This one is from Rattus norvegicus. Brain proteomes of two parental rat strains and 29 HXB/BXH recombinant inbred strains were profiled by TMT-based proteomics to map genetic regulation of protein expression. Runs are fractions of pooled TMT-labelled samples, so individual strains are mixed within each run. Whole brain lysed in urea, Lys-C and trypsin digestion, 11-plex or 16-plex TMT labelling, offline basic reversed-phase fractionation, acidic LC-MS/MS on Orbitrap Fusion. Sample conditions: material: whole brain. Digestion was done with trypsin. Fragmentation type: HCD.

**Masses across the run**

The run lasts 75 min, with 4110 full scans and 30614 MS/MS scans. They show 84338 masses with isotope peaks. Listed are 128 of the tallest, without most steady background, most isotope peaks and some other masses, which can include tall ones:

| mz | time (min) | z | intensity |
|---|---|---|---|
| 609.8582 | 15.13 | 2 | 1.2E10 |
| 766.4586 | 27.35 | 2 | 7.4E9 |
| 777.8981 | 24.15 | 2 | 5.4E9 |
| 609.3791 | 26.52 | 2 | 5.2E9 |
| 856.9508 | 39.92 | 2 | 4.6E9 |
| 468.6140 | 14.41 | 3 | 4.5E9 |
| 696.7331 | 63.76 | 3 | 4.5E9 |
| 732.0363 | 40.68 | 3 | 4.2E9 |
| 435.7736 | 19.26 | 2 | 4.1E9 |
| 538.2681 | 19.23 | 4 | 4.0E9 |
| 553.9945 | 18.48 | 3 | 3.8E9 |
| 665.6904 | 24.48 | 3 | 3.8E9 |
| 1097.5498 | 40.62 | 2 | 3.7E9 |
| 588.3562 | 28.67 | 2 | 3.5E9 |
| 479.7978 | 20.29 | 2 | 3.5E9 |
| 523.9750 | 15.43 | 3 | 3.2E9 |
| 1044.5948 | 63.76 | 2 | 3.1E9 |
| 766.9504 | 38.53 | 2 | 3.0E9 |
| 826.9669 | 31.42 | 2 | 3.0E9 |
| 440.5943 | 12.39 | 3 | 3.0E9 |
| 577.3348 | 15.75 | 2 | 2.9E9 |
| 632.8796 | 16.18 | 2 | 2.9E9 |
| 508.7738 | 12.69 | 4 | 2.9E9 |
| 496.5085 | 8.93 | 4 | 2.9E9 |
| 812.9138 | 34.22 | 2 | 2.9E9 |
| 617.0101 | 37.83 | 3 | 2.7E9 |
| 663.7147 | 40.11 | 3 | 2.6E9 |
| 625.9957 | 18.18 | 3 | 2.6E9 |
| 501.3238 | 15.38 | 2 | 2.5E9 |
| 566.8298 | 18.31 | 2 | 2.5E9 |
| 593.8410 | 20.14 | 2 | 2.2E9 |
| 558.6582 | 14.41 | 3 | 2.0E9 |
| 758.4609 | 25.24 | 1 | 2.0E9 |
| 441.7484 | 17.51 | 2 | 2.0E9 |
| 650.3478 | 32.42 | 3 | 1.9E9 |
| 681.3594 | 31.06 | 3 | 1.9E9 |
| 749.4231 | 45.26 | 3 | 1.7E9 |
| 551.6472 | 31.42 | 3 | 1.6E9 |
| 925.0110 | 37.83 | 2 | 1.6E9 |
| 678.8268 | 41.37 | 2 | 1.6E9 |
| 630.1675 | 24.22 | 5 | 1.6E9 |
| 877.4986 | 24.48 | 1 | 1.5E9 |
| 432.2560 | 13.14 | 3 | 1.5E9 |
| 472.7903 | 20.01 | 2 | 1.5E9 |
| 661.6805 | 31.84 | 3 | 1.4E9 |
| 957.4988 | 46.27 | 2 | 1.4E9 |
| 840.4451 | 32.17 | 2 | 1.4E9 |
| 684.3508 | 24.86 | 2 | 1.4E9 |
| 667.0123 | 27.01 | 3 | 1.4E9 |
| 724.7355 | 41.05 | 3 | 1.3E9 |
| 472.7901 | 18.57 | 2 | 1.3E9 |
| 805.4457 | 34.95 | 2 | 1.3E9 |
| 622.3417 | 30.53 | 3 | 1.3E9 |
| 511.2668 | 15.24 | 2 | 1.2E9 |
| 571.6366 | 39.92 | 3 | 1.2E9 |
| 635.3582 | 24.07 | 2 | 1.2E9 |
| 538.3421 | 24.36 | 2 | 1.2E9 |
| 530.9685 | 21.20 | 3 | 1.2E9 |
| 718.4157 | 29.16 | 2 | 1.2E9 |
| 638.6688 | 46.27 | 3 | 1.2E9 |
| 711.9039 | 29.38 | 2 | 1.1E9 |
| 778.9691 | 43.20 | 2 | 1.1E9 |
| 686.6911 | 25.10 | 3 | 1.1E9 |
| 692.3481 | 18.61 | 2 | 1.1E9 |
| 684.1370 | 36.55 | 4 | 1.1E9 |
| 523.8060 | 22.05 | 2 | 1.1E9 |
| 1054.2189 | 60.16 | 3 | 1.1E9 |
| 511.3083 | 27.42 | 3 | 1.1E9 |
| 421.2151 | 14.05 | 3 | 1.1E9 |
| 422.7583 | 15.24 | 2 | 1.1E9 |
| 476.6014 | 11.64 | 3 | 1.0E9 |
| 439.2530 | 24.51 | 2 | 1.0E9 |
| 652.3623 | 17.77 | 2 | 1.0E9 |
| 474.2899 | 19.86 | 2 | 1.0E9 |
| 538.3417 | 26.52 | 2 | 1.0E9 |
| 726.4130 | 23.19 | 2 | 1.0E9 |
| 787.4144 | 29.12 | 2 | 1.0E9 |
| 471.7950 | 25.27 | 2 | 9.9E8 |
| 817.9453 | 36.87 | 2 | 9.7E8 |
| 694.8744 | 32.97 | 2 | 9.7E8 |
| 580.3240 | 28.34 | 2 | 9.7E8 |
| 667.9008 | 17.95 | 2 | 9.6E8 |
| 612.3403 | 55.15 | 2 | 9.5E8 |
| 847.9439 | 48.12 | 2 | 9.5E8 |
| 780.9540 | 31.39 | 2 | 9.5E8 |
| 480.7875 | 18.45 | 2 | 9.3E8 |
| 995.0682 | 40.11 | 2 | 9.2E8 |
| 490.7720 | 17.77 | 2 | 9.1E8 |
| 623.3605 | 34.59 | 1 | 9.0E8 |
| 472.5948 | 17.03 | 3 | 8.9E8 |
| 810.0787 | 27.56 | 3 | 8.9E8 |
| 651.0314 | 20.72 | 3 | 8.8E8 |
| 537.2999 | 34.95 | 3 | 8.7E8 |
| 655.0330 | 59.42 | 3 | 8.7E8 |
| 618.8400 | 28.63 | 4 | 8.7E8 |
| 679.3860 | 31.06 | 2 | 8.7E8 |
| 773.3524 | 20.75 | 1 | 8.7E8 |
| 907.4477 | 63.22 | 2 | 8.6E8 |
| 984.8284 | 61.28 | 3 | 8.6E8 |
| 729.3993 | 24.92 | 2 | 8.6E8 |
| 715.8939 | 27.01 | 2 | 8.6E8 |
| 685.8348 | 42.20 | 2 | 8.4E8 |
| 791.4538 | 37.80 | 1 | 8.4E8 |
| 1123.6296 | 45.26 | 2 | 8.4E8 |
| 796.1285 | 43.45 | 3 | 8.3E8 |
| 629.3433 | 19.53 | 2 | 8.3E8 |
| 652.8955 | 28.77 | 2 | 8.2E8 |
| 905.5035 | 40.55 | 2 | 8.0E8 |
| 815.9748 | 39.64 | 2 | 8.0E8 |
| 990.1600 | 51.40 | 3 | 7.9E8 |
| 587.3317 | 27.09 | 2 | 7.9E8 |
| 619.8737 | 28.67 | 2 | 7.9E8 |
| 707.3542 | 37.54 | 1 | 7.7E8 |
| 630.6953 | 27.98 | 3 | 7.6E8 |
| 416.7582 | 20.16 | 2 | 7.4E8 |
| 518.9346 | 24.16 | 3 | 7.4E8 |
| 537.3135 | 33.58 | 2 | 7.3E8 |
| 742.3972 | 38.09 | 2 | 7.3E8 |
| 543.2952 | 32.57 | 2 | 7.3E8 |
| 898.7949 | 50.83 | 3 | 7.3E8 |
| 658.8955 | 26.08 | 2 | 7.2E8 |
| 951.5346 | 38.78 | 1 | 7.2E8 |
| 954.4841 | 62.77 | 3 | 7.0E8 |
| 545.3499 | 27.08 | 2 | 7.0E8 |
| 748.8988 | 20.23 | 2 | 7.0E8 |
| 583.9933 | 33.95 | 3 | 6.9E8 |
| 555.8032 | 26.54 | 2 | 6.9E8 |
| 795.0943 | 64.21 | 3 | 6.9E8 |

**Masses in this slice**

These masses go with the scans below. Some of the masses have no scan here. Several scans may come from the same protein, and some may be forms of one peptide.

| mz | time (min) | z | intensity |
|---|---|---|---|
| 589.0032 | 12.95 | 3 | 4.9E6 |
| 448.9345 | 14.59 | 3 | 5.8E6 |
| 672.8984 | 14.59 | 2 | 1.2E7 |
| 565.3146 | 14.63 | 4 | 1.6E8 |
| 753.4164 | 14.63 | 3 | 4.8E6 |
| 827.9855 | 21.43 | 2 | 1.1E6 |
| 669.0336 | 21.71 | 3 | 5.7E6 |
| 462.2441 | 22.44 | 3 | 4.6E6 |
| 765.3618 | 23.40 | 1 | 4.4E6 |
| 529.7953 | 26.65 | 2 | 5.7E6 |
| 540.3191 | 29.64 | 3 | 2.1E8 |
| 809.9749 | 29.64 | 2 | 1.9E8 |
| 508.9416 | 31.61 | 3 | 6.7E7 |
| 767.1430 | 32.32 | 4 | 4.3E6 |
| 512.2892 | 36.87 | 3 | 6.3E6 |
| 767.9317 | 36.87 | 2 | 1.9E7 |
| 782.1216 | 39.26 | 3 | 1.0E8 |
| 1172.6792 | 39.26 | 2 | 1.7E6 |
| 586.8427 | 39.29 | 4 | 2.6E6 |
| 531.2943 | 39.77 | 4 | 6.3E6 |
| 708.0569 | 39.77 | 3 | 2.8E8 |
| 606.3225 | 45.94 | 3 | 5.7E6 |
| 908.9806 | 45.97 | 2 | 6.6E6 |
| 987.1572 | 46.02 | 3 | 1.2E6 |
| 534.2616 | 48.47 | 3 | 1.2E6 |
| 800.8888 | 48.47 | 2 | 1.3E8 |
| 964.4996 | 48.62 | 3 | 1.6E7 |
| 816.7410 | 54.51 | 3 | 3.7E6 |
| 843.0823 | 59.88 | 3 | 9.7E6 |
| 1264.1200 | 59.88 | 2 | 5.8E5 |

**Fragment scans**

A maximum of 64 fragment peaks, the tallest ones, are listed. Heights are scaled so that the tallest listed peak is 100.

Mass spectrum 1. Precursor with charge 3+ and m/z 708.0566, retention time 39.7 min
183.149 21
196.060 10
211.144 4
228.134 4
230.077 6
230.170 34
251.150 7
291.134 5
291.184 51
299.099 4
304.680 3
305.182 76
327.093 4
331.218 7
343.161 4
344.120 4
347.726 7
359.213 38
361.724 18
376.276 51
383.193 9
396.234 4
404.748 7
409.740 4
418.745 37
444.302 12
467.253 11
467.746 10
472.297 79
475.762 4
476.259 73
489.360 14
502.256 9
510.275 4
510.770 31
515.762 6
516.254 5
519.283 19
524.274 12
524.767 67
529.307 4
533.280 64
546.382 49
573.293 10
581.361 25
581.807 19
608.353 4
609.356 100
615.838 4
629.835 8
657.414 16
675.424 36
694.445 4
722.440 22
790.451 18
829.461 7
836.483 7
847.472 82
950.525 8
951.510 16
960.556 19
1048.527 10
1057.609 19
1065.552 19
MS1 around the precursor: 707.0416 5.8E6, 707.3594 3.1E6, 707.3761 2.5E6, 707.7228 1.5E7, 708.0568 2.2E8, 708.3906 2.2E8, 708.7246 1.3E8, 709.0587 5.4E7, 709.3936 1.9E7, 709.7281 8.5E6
Fragment assignments: y1 +K[+229.1629] = 376.276, y2 +L = 489.360, y3 +G = 546.382, y4 +E = 675.424, y5 +D = 790.451, y6 +G = 847.472, y7 +L = 960.556, y8 +P = 1057.609, y8++ = 529.307, b1 +[+229.1629]-E = 359.213, b2 +L = 472.297, b3 +H = 609.356, b3++ = 305.182, b4 +L = 722.440, b4++ = 361.724, b5 +N = 836.483, b5++ = 418.745, b6 +D = 951.510, b6++ = 476.259, b7 +N = 1065.552, b7++ = 533.280, b8++ +P = 581.807, y4-H2O = 657.414, y6-H2O = 829.461, b5-H2O++ = 409.740, b6-H2O++ = 467.253, b6-NH3++ = 467.746, b7-NH3 = 1048.527, b7-H2O++ = 524.274, b7-NH3++ = 524.767, b8-NH3++ = 573.293, b9-NH3++ = 629.835, a1 = 331.218, a2 = 444.302, a3 = 581.361, a4 = 694.445, int PL-CO = 183.149, int PL = 211.144, int LN = 228.134, int ND = 230.077, int LH = 251.150, int LND = 343.161, int NDN = 344.120, int PLGD = 383.193, cleaved tag = 230.170
Best candidate: [+229.1629]-ELHLNDNPLGDEGLK[+229.1629] (confident, 99%)

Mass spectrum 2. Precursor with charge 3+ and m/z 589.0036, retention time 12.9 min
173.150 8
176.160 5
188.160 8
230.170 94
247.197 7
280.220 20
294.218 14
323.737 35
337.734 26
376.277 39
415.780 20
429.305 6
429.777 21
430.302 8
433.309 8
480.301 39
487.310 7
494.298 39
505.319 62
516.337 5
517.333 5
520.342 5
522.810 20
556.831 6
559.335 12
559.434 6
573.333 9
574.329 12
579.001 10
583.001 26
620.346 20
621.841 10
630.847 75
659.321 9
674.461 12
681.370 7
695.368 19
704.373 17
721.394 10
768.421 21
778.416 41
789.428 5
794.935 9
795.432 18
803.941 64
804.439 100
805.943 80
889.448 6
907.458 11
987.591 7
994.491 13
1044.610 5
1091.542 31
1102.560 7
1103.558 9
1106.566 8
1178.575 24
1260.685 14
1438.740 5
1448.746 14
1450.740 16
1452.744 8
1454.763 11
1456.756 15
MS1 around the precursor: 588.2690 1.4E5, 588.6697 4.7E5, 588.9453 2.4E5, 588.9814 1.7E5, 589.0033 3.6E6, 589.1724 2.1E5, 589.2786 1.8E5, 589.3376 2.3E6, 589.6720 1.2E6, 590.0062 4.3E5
Fragment assignments: y1 +K[+229.1629] = 376.277, y2 +E = 505.319, y3 +D = 620.346, y4 +T = 721.394, y5 +G = 778.416, y6 +E = 907.458, y7 +S = 994.491, y8 +P = 1091.542, y9 +S = 1178.575, b1++ +[+229.1629]-K[+229.1629] = 294.218, b2 +S = 674.461, b2++ = 337.734, b4++ +PS = 429.777, b5 +E = 987.591, b5++ = 494.298, b6 +G = 1044.610, b6++ = 522.810, b7++ +T = 573.333, b8 +D = 1260.685, b8++ = 630.847, b9++ +E = 695.368, y2-H2O = 487.310, y4-NH3 = 704.373, y6-H2O = 889.448, b8-H2O++ = 621.841, a1 = 559.434, precursor-H2O+++ = 583.001, cleaved tag = 230.170
Best candidate: [+229.1629]-K[+229.1629]SPSEGTDEK[+229.1629] (confident, 99%)

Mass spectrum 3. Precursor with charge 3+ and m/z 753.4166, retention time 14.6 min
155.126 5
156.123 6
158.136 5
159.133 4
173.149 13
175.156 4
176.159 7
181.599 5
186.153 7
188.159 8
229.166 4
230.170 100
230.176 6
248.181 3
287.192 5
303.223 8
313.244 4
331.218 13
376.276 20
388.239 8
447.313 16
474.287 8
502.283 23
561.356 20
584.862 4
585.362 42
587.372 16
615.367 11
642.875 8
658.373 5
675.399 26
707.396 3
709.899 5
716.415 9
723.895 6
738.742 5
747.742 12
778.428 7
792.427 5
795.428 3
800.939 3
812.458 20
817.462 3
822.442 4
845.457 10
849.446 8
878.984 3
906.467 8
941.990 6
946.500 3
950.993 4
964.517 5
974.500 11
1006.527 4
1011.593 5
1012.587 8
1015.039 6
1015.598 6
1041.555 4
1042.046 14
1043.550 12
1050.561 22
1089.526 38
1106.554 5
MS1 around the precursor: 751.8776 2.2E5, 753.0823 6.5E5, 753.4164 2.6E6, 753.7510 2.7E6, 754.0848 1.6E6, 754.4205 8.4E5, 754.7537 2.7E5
Fragment assignments: y1 +K[+229.1629] = 376.276, y2 +A = 447.313, y3 +N = 561.356, y4 +N = 675.399, y5 +H = 812.458, y6++ +K[+229.1629] = 585.362, y7++ +D = 642.875, y8++ +E = 707.396, y10++ +TE = 822.442, y11++ +L = 878.984, y13++ +GN = 964.517, b1 +[+229.1629]-T = 331.218, b2 +G = 388.239, b3 +N = 502.283, b4 +L = 615.367, b5 +T = 716.415, b6 +E = 845.457, b7 +E = 974.500, b8 +D = 1089.526, b9++ +K[+229.1629] = 723.895, b10++ +H = 792.427, b11++ +N = 849.446, b12++ +N = 906.467, b13++ +A = 941.990, y4-NH3 = 658.373, y5-NH3 = 795.428, a1 = 303.223, a3 = 474.287, a4 = 587.372, a6 = 817.462, a7 = 946.500, precursor-NH3+++ = 747.742, cleaved tag = 230.170
Best candidate: [+229.1629]-TGNLTEEDK[+229.1629]HNNAK[+229.1629] (confident, 99%)

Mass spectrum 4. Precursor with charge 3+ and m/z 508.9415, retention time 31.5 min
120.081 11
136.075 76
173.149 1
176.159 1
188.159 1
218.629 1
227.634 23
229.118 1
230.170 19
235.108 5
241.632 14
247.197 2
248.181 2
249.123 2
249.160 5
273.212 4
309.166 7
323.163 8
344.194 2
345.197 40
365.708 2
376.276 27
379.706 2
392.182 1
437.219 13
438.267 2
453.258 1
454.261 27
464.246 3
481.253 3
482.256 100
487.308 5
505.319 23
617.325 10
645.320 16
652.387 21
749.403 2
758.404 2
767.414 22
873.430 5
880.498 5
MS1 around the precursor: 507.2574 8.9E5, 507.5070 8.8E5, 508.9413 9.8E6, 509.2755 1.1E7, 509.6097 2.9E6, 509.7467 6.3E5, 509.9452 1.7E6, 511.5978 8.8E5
Fragment assignments: y1 +K[+229.1629] = 376.276, y2 +E = 505.319, y3 +F = 652.387, y4 +D = 767.414, y5 +L = 880.498, b1 +[+229.1629]-D = 345.197, b2 +H = 482.256, b2++ = 241.632, b3 +Y = 645.320, b3++ = 323.163, b4 +L = 758.404, b4++ = 379.706, b5 +D = 873.430, b5++ = 437.219, y2-H2O = 487.308, y4-H2O = 749.403, b2-H2O = 464.246, a2 = 454.261, a3 = 617.325, int LD = 229.118, int YLD = 392.182, imm. F = 120.081, imm. Y = 136.075, cleaved tag = 230.170
Best candidate: [+229.1629]-DHYLDFEK[+229.1629] (confident, 99%)

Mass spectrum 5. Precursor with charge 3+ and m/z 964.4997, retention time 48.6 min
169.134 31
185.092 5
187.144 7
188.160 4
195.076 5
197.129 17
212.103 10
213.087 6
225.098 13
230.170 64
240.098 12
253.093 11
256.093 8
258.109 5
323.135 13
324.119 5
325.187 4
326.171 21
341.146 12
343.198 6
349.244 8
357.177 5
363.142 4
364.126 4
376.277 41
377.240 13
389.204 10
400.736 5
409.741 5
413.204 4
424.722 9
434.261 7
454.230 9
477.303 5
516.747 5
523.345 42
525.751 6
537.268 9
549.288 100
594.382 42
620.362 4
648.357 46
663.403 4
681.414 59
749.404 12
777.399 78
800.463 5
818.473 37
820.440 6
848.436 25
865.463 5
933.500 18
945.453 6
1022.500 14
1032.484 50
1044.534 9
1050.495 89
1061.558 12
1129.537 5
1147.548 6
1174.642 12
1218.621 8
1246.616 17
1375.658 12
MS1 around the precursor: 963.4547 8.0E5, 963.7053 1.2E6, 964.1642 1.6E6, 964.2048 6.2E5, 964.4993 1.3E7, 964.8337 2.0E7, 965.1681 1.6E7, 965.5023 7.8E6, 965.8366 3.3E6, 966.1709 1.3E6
Fragment assignments: y1 +K[+229.1629] = 376.277, y2 +F = 523.345, y3 +A = 594.382, y4 +S = 681.414, y5 +H = 818.473, y5++ = 409.741, y6 +D = 933.500, y7 +Q = 1061.558, y8 +I = 1174.642, b1 +[+229.1629]-F = 377.240, b2 +G = 434.261, b3 +D = 549.288, b4 +V = 648.357, b5 +E = 777.399, b6 +A = 848.436, b8 +DS = 1050.495, b9 +P = 1147.548, b10 +V = 1246.616, b11 +E = 1375.658, y4-H2O = 663.403, y5-H2O = 800.463, y5-H2O++ = 400.736, y7-NH3 = 1044.534, b7-H2O = 945.453, b8-H2O = 1032.484, b9-H2O = 1129.537, a1 = 349.244, a4 = 620.362, a5 = 749.404, a6 = 820.440, a8 = 1022.500, a10 = 1218.621, int PV-CO = 169.134, int SP = 185.092, int PV = 197.129, int HS = 225.098, int EQ-H2O = 240.098, int DH = 253.093, int EQ = 258.109, int QTI-H2O = 325.187, int PVE = 326.171, int QTI = 343.198, int VEQ = 357.177, int SPVE = 413.204, int PVEQ = 454.230, cleaved tag = 230.170
Best candidate: [+229.1629]-FGDVEADSPVEQTIIQDHSAFK[+229.1629] (confident, 99%)

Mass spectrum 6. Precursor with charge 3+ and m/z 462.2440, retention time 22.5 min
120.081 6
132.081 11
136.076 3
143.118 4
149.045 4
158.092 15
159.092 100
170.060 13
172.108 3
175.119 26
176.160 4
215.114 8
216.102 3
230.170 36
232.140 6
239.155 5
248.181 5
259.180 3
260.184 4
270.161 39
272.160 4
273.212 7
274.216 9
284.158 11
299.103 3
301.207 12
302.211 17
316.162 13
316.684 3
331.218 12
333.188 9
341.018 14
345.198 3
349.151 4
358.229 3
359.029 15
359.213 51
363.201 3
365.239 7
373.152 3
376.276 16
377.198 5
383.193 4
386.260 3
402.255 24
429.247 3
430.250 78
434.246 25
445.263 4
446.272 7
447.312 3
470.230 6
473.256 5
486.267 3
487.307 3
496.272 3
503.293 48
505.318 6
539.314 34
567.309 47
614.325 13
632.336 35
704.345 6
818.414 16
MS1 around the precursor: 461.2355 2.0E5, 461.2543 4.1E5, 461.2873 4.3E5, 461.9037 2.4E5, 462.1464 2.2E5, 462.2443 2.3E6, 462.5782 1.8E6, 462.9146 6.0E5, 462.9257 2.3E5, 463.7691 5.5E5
Fragment assignments: y1 +R = 175.119, y2 +G = 232.140, y3 +T = 333.188, y4 +L = 446.272, y5 +G = 503.293, y6 +E = 632.336, y7 +W = 818.414, b1 +[+229.1629]-E = 359.213, b2 +A = 430.250, b3 +H = 567.309, b3++ = 284.158, b4++ +W = 377.198, b6++ +EG = 470.230, y1-NH3 = 158.092, y2-NH3 = 215.114, y3-NH3 = 316.162, y4-NH3 = 429.247, y5-NH3 = 486.267, y6-H2O = 614.325, a1 = 331.218, a2 = 402.255, a3 = 539.314, int GLT = 272.160, int WEG = 373.152, imm. W = 159.092, cleaved tag = 230.170
Best candidate: [+229.1629]-EAHWEGLTGR (confident, 99%)

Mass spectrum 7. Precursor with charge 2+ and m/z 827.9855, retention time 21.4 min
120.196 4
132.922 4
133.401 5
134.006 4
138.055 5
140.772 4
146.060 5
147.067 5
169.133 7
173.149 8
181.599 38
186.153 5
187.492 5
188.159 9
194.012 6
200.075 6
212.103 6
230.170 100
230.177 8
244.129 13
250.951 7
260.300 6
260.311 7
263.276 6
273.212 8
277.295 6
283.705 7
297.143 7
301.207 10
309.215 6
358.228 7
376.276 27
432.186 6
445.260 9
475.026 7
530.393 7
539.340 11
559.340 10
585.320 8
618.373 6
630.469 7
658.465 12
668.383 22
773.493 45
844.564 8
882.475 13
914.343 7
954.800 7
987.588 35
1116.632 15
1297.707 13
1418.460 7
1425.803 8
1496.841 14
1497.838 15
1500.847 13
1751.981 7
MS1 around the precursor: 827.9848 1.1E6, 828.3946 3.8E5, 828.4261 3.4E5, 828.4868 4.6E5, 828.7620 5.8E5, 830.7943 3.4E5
Fragment assignments: y1 +K[+229.1629] = 376.276, y2 +Y = 539.340, y3 +E = 668.383, y5 +VD = 882.475, b1 +[+229.1629]-A = 301.207, b2 +K[+229.1629] = 658.465, b3 +D = 773.493, b5 +VD = 987.588, b6 +E = 1116.632, a1 = 273.212, a2 = 630.469, cleaved tag = 230.170
Best candidate: [+229.1629]-AK[+229.1629]DVDEYK[+229.1629] (confident, 99%)

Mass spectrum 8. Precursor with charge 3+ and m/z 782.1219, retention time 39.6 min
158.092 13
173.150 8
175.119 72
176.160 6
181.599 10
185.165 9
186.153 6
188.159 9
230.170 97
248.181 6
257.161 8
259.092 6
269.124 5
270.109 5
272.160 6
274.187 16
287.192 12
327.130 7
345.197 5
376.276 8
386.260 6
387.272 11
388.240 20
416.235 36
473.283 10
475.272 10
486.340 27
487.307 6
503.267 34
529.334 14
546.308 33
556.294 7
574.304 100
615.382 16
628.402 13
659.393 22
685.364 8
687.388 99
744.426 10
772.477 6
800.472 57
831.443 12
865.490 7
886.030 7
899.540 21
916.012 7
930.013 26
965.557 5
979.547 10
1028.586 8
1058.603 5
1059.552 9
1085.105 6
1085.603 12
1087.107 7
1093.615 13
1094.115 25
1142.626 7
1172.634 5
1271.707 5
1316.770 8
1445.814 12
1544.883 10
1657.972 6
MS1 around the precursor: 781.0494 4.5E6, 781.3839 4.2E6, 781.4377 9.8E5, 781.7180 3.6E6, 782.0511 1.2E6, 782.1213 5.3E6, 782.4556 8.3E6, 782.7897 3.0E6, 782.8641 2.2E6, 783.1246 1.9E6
Fragment assignments: y1 +R = 175.119, y2 +V = 274.187, y3 +I = 387.272, y4 +V = 486.340, y5 +E = 615.382, y6 +E = 744.426, y9 +NTK[+229.1629] = 1316.770, y10 +E = 1445.814, y11 +V = 1544.883, y12 +L = 1657.972, y13++ +I = 886.030, b1 +[+229.1629]-G = 287.192, b2 +E = 416.235, b3 +S = 503.267, b4 +A = 574.304, b5 +I = 687.388, b6 +L = 800.472, b7 +V = 899.540, b8 +E = 1028.586, b9 +N = 1142.626, b12++ +TK[+229.1629]E = 865.490, b13++ +E = 930.013, b14++ +V = 979.547, y1-NH3 = 158.092, y2-NH3 = 257.161, b4-H2O = 556.294, a2 = 388.240, a3 = 475.272, a4 = 546.308, a5 = 659.393, a6 = 772.477, int EE = 259.092, int SAI = 272.160, int K[+229.1629]E = 487.307, cleaved tag = 230.170
Best candidate: [+229.1629]-GESAILVENTK[+229.1629]EEVIVR (confident, 99%)

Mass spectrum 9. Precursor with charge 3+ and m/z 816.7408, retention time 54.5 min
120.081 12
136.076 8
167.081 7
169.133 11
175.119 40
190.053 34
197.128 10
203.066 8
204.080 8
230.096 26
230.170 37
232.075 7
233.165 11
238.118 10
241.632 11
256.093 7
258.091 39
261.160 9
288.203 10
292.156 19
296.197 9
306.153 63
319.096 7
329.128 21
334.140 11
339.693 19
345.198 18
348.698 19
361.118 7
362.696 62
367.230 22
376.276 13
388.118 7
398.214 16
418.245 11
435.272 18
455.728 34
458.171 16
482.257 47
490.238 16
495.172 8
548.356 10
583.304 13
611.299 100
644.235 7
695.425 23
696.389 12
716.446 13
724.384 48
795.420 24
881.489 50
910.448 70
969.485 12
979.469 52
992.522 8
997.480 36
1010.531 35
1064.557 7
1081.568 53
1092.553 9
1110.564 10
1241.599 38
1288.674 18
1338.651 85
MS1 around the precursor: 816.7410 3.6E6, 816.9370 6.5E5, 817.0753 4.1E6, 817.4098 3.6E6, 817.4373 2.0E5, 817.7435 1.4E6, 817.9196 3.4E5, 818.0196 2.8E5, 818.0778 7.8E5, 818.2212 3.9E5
Fragment assignments: y1 +R = 175.119, y2 +L = 288.203, y3 +F = 435.272, y4 +I = 548.356, y5 +F = 695.425, y7 +GE = 881.489, y8 +E = 1010.531, y9 +A = 1081.568, y10 +C[+57.0215] = 1241.599, y11 +P = 1338.651, b1 +[+229.1629]-H = 367.230, b2 +D = 482.257, b2++ = 241.632, b3 +E = 611.299, b3++ = 306.153, b4 +L = 724.384, b4++ = 362.696, b5 +A = 795.420, b5++ = 398.214, b6 +D = 910.448, b6++ = 455.728, b7 +S = 997.480, b8 +L = 1110.564, y3-NH3 = 418.245, y8-H2O = 992.522, b7-H2O = 979.469, b7-H2O++ = 490.238, b8-H2O = 1092.553, a3 = 583.304, a4 = 696.389, a7 = 969.485, int DS = 203.066, int C[+57.0215]A-CO = 204.080, int PC[+57.0215]-CO = 230.096, int C[+57.0215]A = 232.075, int FI-CO = 233.165, int PC[+57.0215] = 258.091, int FI = 261.160, int PC[+57.0215]A = 329.128, int GEF = 334.140, int C[+57.0215]AE = 361.118, int PC[+57.0215]AE = 458.171, int PC[+57.0215]AEGE = 644.235, imm. F = 120.081, cleaved tag = 230.170
Best candidate: [+229.1629]-HDELADSLPC[+57.0215]AEGEFIFLR (confident, 99%)

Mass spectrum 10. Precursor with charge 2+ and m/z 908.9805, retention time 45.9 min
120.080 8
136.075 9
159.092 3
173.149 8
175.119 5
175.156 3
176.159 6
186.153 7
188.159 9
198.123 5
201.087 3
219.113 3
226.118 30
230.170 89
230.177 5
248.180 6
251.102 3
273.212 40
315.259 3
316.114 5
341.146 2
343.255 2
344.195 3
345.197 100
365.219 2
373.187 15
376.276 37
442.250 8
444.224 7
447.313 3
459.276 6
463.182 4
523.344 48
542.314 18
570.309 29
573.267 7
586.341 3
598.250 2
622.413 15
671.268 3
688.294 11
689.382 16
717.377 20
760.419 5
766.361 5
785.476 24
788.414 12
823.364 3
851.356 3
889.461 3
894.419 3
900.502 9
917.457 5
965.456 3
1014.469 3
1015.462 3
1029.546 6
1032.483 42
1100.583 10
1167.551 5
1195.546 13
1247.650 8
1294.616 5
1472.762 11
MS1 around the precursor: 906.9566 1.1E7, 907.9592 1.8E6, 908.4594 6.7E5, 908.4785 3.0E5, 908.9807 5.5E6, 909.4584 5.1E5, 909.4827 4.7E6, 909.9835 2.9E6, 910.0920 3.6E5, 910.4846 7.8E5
Fragment assignments: y1 +K[+229.1629] = 376.276, y2 +F = 523.344, y3 +V = 622.413, y4 +Y = 785.476, y5 +D = 900.502, y6 +E = 1029.546, y7 +A = 1100.583, y8 +F = 1247.650, y10 +PQ = 1472.762, b1 +[+229.1629]-D = 345.197, b2 +P = 442.250, b3 +Q = 570.309, b4 +F = 717.377, b5 +A = 788.414, b6 +E = 917.457, b7 +D = 1032.483, b8 +Y = 1195.546, b9 +V = 1294.616, b7-H2O = 1014.469, b7-NH3 = 1015.462, a3 = 542.314, a4 = 689.382, a5 = 760.419, a6 = 889.461, a8 = 1167.551, int PQ-CO = 198.123, int AE = 201.087, int FA = 219.113, int PQ = 226.118, int AED = 316.114, int PQF = 373.187, int PQFA = 444.224, int FAED = 463.182, int PQFAE = 573.267, int PQFAED = 688.294, imm. F = 120.080, imm. Y = 136.075, cleaved tag = 230.170
Best candidate: [+229.1629]-DPQFAEDYVFK[+229.1629] (confident, 99%)

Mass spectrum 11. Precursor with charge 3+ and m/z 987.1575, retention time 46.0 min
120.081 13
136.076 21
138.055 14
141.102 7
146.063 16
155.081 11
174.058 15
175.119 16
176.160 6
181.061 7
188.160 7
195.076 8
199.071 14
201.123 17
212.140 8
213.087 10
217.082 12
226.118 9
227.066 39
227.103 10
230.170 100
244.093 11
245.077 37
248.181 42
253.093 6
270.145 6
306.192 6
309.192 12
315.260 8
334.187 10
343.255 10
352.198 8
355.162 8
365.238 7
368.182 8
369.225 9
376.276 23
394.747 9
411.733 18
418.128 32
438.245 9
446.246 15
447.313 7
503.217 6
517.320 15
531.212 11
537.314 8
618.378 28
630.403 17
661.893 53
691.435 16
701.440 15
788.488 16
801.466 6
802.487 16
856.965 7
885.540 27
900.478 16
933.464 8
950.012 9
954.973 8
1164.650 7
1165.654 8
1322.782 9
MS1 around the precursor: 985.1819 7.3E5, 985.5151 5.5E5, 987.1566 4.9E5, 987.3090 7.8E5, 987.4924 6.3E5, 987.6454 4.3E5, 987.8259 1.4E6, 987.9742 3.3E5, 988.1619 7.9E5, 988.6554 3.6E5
Fragment assignments: y1 +K[+229.1629] = 376.276, y4 +PAF = 691.435, y5 +P = 788.488, y5++ = 394.747, y6 +P = 885.540, y9++ +PPR = 618.378, y10 +S = 1322.782, y10++ = 661.893, y14++ = 856.965, y15++ +S = 900.478, y16++ +V = 950.012, b1 +[+42.0106]-M = 174.058, b3 +ED = 418.128, b4 +I = 531.212, a1 = 146.063, a4 = 503.217, int SPPR = 438.245, imm. F = 120.081, cleaved tag = 230.170
Best candidate: [+42.0106]-MEDIDQSSLVSSSTDSPPRPPPAFK[+229.1629] (confident, 98%)

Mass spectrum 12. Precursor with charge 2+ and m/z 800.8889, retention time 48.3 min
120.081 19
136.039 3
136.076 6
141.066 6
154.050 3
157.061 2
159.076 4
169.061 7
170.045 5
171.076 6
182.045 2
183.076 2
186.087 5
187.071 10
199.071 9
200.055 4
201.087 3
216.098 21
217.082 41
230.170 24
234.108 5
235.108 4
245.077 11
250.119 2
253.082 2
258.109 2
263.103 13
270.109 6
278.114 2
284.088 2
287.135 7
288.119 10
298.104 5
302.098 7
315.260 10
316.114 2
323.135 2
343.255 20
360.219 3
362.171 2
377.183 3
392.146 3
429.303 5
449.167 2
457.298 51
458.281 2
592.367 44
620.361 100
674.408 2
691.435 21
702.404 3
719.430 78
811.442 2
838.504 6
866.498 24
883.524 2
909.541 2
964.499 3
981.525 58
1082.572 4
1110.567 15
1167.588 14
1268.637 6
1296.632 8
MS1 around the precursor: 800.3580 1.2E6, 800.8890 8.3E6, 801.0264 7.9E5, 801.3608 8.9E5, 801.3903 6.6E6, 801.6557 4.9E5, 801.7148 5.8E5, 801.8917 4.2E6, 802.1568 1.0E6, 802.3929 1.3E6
Fragment assignments: y2 +NT = 234.108, b1 +[+229.1629]-L = 343.255, b2 +N = 457.298, b3 +Y = 620.361, b4 +V = 719.430, b5 +F = 866.498, b6 +D = 981.525, b7 +E = 1110.567, b8 +G = 1167.588, b9 +E = 1296.632, y2-H2O = 216.098, y2-NH3 = 217.082, y3-H2O = 287.135, y3-NH3 = 288.119, b4-NH3 = 702.404, b6-NH3 = 964.499, a1 = 315.260, a2 = 429.303, a3 = 592.367, a4 = 691.435, a5 = 838.504, a7 = 1082.572, a9 = 1268.637, int EG-CO = 159.076, int EG-H2O = 169.061, int EA-H2O = 183.076, int AN = 186.087, int EG = 187.071, int EA = 201.087, int FD-CO = 235.108, int DE = 245.077, int NY-CO = 250.119, int GEA = 258.109, int FD = 263.103, int NY = 278.114, int DEG-H2O = 284.088, int EGE-H2O = 298.104, int DEG = 302.098, int EGE = 316.114, int VFD = 362.171, int NYV = 377.183, int FDE = 392.146, int FDEG = 449.167, imm. F = 120.081, imm. Y = 136.076, cleaved tag = 230.170
Best candidate: [+229.1629]-LNYVFDEGEANT (confident, 99%)

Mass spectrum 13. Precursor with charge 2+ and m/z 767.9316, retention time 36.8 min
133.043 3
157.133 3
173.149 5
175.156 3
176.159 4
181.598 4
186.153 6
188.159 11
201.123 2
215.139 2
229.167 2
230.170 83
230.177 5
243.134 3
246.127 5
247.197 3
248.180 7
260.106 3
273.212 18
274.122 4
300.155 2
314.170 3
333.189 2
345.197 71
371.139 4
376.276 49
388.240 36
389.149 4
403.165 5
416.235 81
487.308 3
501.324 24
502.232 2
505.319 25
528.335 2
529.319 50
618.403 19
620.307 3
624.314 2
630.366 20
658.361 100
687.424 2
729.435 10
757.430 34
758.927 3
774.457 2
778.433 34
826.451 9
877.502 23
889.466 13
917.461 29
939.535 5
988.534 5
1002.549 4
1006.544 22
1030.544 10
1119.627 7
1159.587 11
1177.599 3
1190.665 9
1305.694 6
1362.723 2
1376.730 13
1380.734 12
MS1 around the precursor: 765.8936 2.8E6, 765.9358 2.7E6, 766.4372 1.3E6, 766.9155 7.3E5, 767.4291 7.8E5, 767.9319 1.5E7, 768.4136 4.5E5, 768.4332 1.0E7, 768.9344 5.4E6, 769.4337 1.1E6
Fragment assignments: y1 +K[+229.1629] = 376.276, y2 +E = 505.319, y3 +L = 618.403, y4 +C[+57.0215] = 778.433, y5 +V = 877.502, y6 +E = 1006.544, y7 +I = 1119.627, y8 +A = 1190.665, b1 +[+229.1629]-D = 345.197, b2 +A = 416.235, b3 +I = 529.319, b4 +E = 658.361, b5 +V = 757.430, b6 +C[+57.0215] = 917.461, b7 +L = 1030.544, b8 +E = 1159.587, y2-H2O = 487.308, y6-H2O = 988.534, a2 = 388.240, a3 = 501.324, a4 = 630.366, a5 = 729.435, a6 = 889.466, a7 = 1002.549, precursor-H2O++ = 758.927, int IE-CO = 215.139, int IE = 243.134, int C[+57.0215]L-CO = 246.127, int VC[+57.0215] = 260.106, int C[+57.0215]L = 274.122, int AIE = 314.170, int EVC[+57.0215]-H2O = 371.139, int EVC[+57.0215] = 389.149, int C[+57.0215]LE = 403.165, int IEVC[+57.0215] = 502.232, imm. C(cam) = 133.043, cleaved tag = 230.170
Best candidate: [+229.1629]-DAIEVC[+57.0215]LEK[+229.1629] (confident, 99%)

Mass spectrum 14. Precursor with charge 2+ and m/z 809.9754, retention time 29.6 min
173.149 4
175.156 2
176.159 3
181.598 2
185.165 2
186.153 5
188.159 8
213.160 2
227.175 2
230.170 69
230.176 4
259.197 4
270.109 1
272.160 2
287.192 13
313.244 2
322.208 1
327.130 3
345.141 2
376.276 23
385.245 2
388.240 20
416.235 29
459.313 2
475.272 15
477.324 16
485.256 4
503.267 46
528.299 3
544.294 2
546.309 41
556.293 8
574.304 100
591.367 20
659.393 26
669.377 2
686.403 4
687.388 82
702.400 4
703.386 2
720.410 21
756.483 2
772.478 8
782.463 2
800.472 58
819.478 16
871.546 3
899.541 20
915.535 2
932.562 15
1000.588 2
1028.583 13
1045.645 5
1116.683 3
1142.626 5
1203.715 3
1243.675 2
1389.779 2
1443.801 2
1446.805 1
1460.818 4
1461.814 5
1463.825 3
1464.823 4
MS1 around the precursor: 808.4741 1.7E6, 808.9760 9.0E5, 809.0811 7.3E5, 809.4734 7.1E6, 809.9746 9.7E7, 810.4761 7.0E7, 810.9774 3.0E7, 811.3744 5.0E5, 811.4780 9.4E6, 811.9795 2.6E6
Compared with scan 8, the neutral mass is about 725.41 Da lighter. Recurring here: that scan's b2, b3, b4, b5, b6, b7, b8 and b9. Shifted by that mass: that scan's y9 to 591.367 (y3 here), y10 to 720.410 (y4 here), y11 to 819.478 (y5 here), y12 to 932.562 (y6 here).
Fragment assignments: y1 +K[+229.1629] = 376.276, y2 +T = 477.324, y3 +N = 591.367, y4 +E = 720.410, y5 +V = 819.478, y6 +L = 932.562, y7 +I = 1045.645, y8 +A = 1116.683, y9 +S = 1203.715, b1 +[+229.1629]-G = 287.192, b2 +E = 416.235, b3 +S = 503.267, b4 +A = 574.304, b5 +I = 687.388, b6 +L = 800.472, b7 +V = 899.541, b8 +E = 1028.583, b9 +N = 1142.626, b10 +T = 1243.675, y2-H2O = 459.313, y4-H2O = 702.400, y4-NH3 = 703.386, y6-NH3 = 915.535, b3-H2O = 485.256, b4-H2O = 556.293, b5-H2O = 669.377, b6-H2O = 782.463, a1 = 259.197, a2 = 388.240, a3 = 475.272, a4 = 546.309, a5 = 659.393, a6 = 772.478, a7 = 871.546, a8 = 1000.588, int LV-CO = 185.165, int LV = 213.160, int IL = 227.175, int SAI = 272.160, int ENT-H2O = 327.130, int ENT = 345.141, int SAIL = 385.245, cleaved tag = 230.170
Best candidate: [+229.1629]-GESAILVENTK[+229.1629] (confident, 99%)

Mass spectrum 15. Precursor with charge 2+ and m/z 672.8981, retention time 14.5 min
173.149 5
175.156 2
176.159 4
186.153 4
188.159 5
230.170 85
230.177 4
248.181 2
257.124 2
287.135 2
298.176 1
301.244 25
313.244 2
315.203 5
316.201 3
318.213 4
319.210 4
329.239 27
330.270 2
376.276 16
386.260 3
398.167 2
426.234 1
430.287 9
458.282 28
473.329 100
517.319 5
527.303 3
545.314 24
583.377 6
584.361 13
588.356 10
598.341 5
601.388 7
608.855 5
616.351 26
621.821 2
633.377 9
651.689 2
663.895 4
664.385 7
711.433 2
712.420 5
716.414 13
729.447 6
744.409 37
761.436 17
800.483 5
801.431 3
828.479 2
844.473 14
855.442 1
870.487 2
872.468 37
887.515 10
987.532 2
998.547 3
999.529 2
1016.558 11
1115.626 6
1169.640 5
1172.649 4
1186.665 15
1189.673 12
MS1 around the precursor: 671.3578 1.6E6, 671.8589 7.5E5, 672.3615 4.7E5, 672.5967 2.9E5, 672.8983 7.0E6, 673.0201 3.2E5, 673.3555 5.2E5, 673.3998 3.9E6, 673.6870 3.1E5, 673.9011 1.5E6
Fragment assignments: y1 +K[+229.1629] = 376.276, y2 +P = 473.329, y3 +Q = 601.388, y4 +Q = 729.447, y5 +A = 800.483, y6 +S = 887.515, y7 +E = 1016.558, b1 +[+229.1629]-V = 329.239, b2 +E = 458.282, b3 +S = 545.314, b4 +A = 616.351, b5 +Q = 744.409, b6 +Q = 872.468, y3-H2O = 583.377, y3-NH3 = 584.361, y4-H2O = 711.433, y4-NH3 = 712.420, y6-NH3 = 870.487, y7-H2O = 998.547, y7-NH3 = 999.529, b3-H2O = 527.303, b4-H2O = 598.341, b6-NH3 = 855.442, a1 = 301.244, a2 = 430.287, a3 = 517.319, a4 = 588.356, a5 = 716.414, a6 = 844.473, precursor-H2O++ = 663.895, precursor-NH3++ = 664.385, int QQ = 257.124, int SAQ = 287.135, cleaved tag = 230.170
Best candidate: [+229.1629]-VESAQQPK[+229.1629] (confident, 99%)

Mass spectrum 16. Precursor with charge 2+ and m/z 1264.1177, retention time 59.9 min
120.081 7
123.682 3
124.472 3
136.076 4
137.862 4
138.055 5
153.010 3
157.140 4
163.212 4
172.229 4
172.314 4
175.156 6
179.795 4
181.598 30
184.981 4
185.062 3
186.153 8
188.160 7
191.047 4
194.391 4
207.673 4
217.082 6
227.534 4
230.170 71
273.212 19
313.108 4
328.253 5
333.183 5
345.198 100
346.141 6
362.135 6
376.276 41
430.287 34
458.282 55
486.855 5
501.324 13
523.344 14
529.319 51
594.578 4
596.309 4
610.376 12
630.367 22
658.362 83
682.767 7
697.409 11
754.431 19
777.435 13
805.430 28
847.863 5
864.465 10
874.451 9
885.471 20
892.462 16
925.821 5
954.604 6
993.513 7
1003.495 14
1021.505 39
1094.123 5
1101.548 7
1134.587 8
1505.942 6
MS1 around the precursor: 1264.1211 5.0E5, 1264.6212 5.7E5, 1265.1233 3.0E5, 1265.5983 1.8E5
Fragment assignments: y1 +K[+229.1629] = 376.276, y2 +F = 523.344, y3 +S = 610.376, y4 +S = 697.409, y5 +G = 754.431, y6 +M = 885.471, y8 +SE = 1101.548, b1 +[+229.1629]-D = 345.198, b2 +L = 458.282, b3 +A = 529.319, b4 +E = 658.362, b5 +F = 805.430, b6 +S = 892.462, b7 +E = 1021.505, b8 +L = 1134.587, b6-H2O = 874.451, b7-H2O = 1003.495, a2 = 430.287, a3 = 501.324, a4 = 630.367, a5 = 777.435, a6 = 864.465, a7 = 993.513, int SE = 217.082, imm. F = 120.081, imm. Y = 136.076, cleaved tag = 230.170
Best candidate: [+229.1629]-DLAEFSELEYSEMGSSFK[+229.1629] (confident, 99%)

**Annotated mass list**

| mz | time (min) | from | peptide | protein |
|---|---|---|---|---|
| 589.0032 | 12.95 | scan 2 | [+229.1629]-K[+229.1629]SPSEGTDEK[+229.1629] | Psd3 |
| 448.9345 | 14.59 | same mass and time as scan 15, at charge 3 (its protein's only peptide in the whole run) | [+229.1629]-VESAQQPK[+229.1629] | Ttbk1 (rests on one peptide) |
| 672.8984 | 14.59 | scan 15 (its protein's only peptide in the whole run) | [+229.1629]-VESAQQPK[+229.1629] | Ttbk1 (rests on one peptide) |
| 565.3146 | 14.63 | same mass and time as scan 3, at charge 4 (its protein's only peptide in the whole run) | [+229.1629]-TGNLTEEDK[+229.1629]HNNAK[+229.1629] | Pls3 (rests on one peptide) |
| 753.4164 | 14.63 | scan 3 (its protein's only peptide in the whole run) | [+229.1629]-TGNLTEEDK[+229.1629]HNNAK[+229.1629] | Pls3 (rests on one peptide) |
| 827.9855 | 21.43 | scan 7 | [+229.1629]-AK[+229.1629]DVDEYK[+229.1629] | Psd3 |
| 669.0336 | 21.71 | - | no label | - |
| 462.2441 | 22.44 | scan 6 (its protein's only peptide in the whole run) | [+229.1629]-EAHWEGLTGR | Grik2 (rests on one peptide) |
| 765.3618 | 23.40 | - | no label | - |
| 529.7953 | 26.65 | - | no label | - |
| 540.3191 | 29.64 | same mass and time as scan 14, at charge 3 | [+229.1629]-GESAILVENTK[+229.1629] | Rtn4 |
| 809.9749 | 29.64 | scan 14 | [+229.1629]-GESAILVENTK[+229.1629] | Rtn4 |
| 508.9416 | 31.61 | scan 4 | [+229.1629]-DHYLDFEK[+229.1629] | Psd3 |
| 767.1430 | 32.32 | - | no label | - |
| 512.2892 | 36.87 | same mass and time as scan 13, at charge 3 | [+229.1629]-DAIEVC[+57.0215]LEK[+229.1629] | Dmxl2 |
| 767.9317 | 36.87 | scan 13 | [+229.1629]-DAIEVC[+57.0215]LEK[+229.1629] | Dmxl2 |
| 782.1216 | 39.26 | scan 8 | [+229.1629]-GESAILVENTK[+229.1629]EEVIVR | Rtn4 |
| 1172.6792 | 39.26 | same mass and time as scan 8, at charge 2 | [+229.1629]-GESAILVENTK[+229.1629]EEVIVR | Rtn4 |
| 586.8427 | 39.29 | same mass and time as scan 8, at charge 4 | [+229.1629]-GESAILVENTK[+229.1629]EEVIVR | Rtn4 |
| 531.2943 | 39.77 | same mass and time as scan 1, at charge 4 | [+229.1629]-ELHLNDNPLGDEGLK[+229.1629] | Rnh1 |
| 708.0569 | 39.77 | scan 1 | [+229.1629]-ELHLNDNPLGDEGLK[+229.1629] | Rnh1 |
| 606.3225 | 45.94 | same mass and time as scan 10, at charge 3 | [+229.1629]-DPQFAEDYVFK[+229.1629] | Xrn2 |
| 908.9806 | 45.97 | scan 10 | [+229.1629]-DPQFAEDYVFK[+229.1629] | Xrn2 |
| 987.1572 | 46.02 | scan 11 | [+42.0106]-MEDIDQSSLVSSSTDSPPRPPPAFK[+229.1629] | Rtn4 |
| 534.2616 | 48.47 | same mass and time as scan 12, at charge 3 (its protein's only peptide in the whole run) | [+229.1629]-LNYVFDEGEANT | Plcxd3 (rests on one peptide) |
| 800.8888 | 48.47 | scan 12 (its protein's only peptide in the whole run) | [+229.1629]-LNYVFDEGEANT | Plcxd3 (rests on one peptide) |
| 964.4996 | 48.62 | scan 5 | [+229.1629]-FGDVEADSPVEQTIIQDHSAFK[+229.1629] | Dmxl2 |
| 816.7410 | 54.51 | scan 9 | [+229.1629]-HDELADSLPC[+57.0215]AEGEFIFLR | Xrn2 |
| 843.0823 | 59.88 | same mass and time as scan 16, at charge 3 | [+229.1629]-DLAEFSELEYSEMGSSFK[+229.1629] | Rtn4 |
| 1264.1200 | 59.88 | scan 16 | [+229.1629]-DLAEFSELEYSEMGSSFK[+229.1629] | Rtn4 |

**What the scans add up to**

- Scans 2, 4 and 7: 3 peptides of Pleckstrin and Sec7 domain containing 3 (Psd3, A0A8I5Y8H6). These scans cover residues 995-1004, 1209-1216 and 1219-1226 of its 1296 residues.
- Scans 5 and 13: 2 peptides of Dmx-like 2 (Dmxl2, F1M3W5). These scans cover residues 1282-1303 and 1737-1745 of its 3056 residues.
- Scans 8, 11, 14 and 16: 4 peptides of Reticulon-4 (Rtn4, Q9JK11). These scans cover residues 1-25, 276-293 and 298-314 of its 1163 residues.
- Scans 9 and 10: 2 peptides of 5'-3' exoribonuclease (Xrn2, A6K799). These scans cover residues 287-305 and 757-767 of its 951 residues.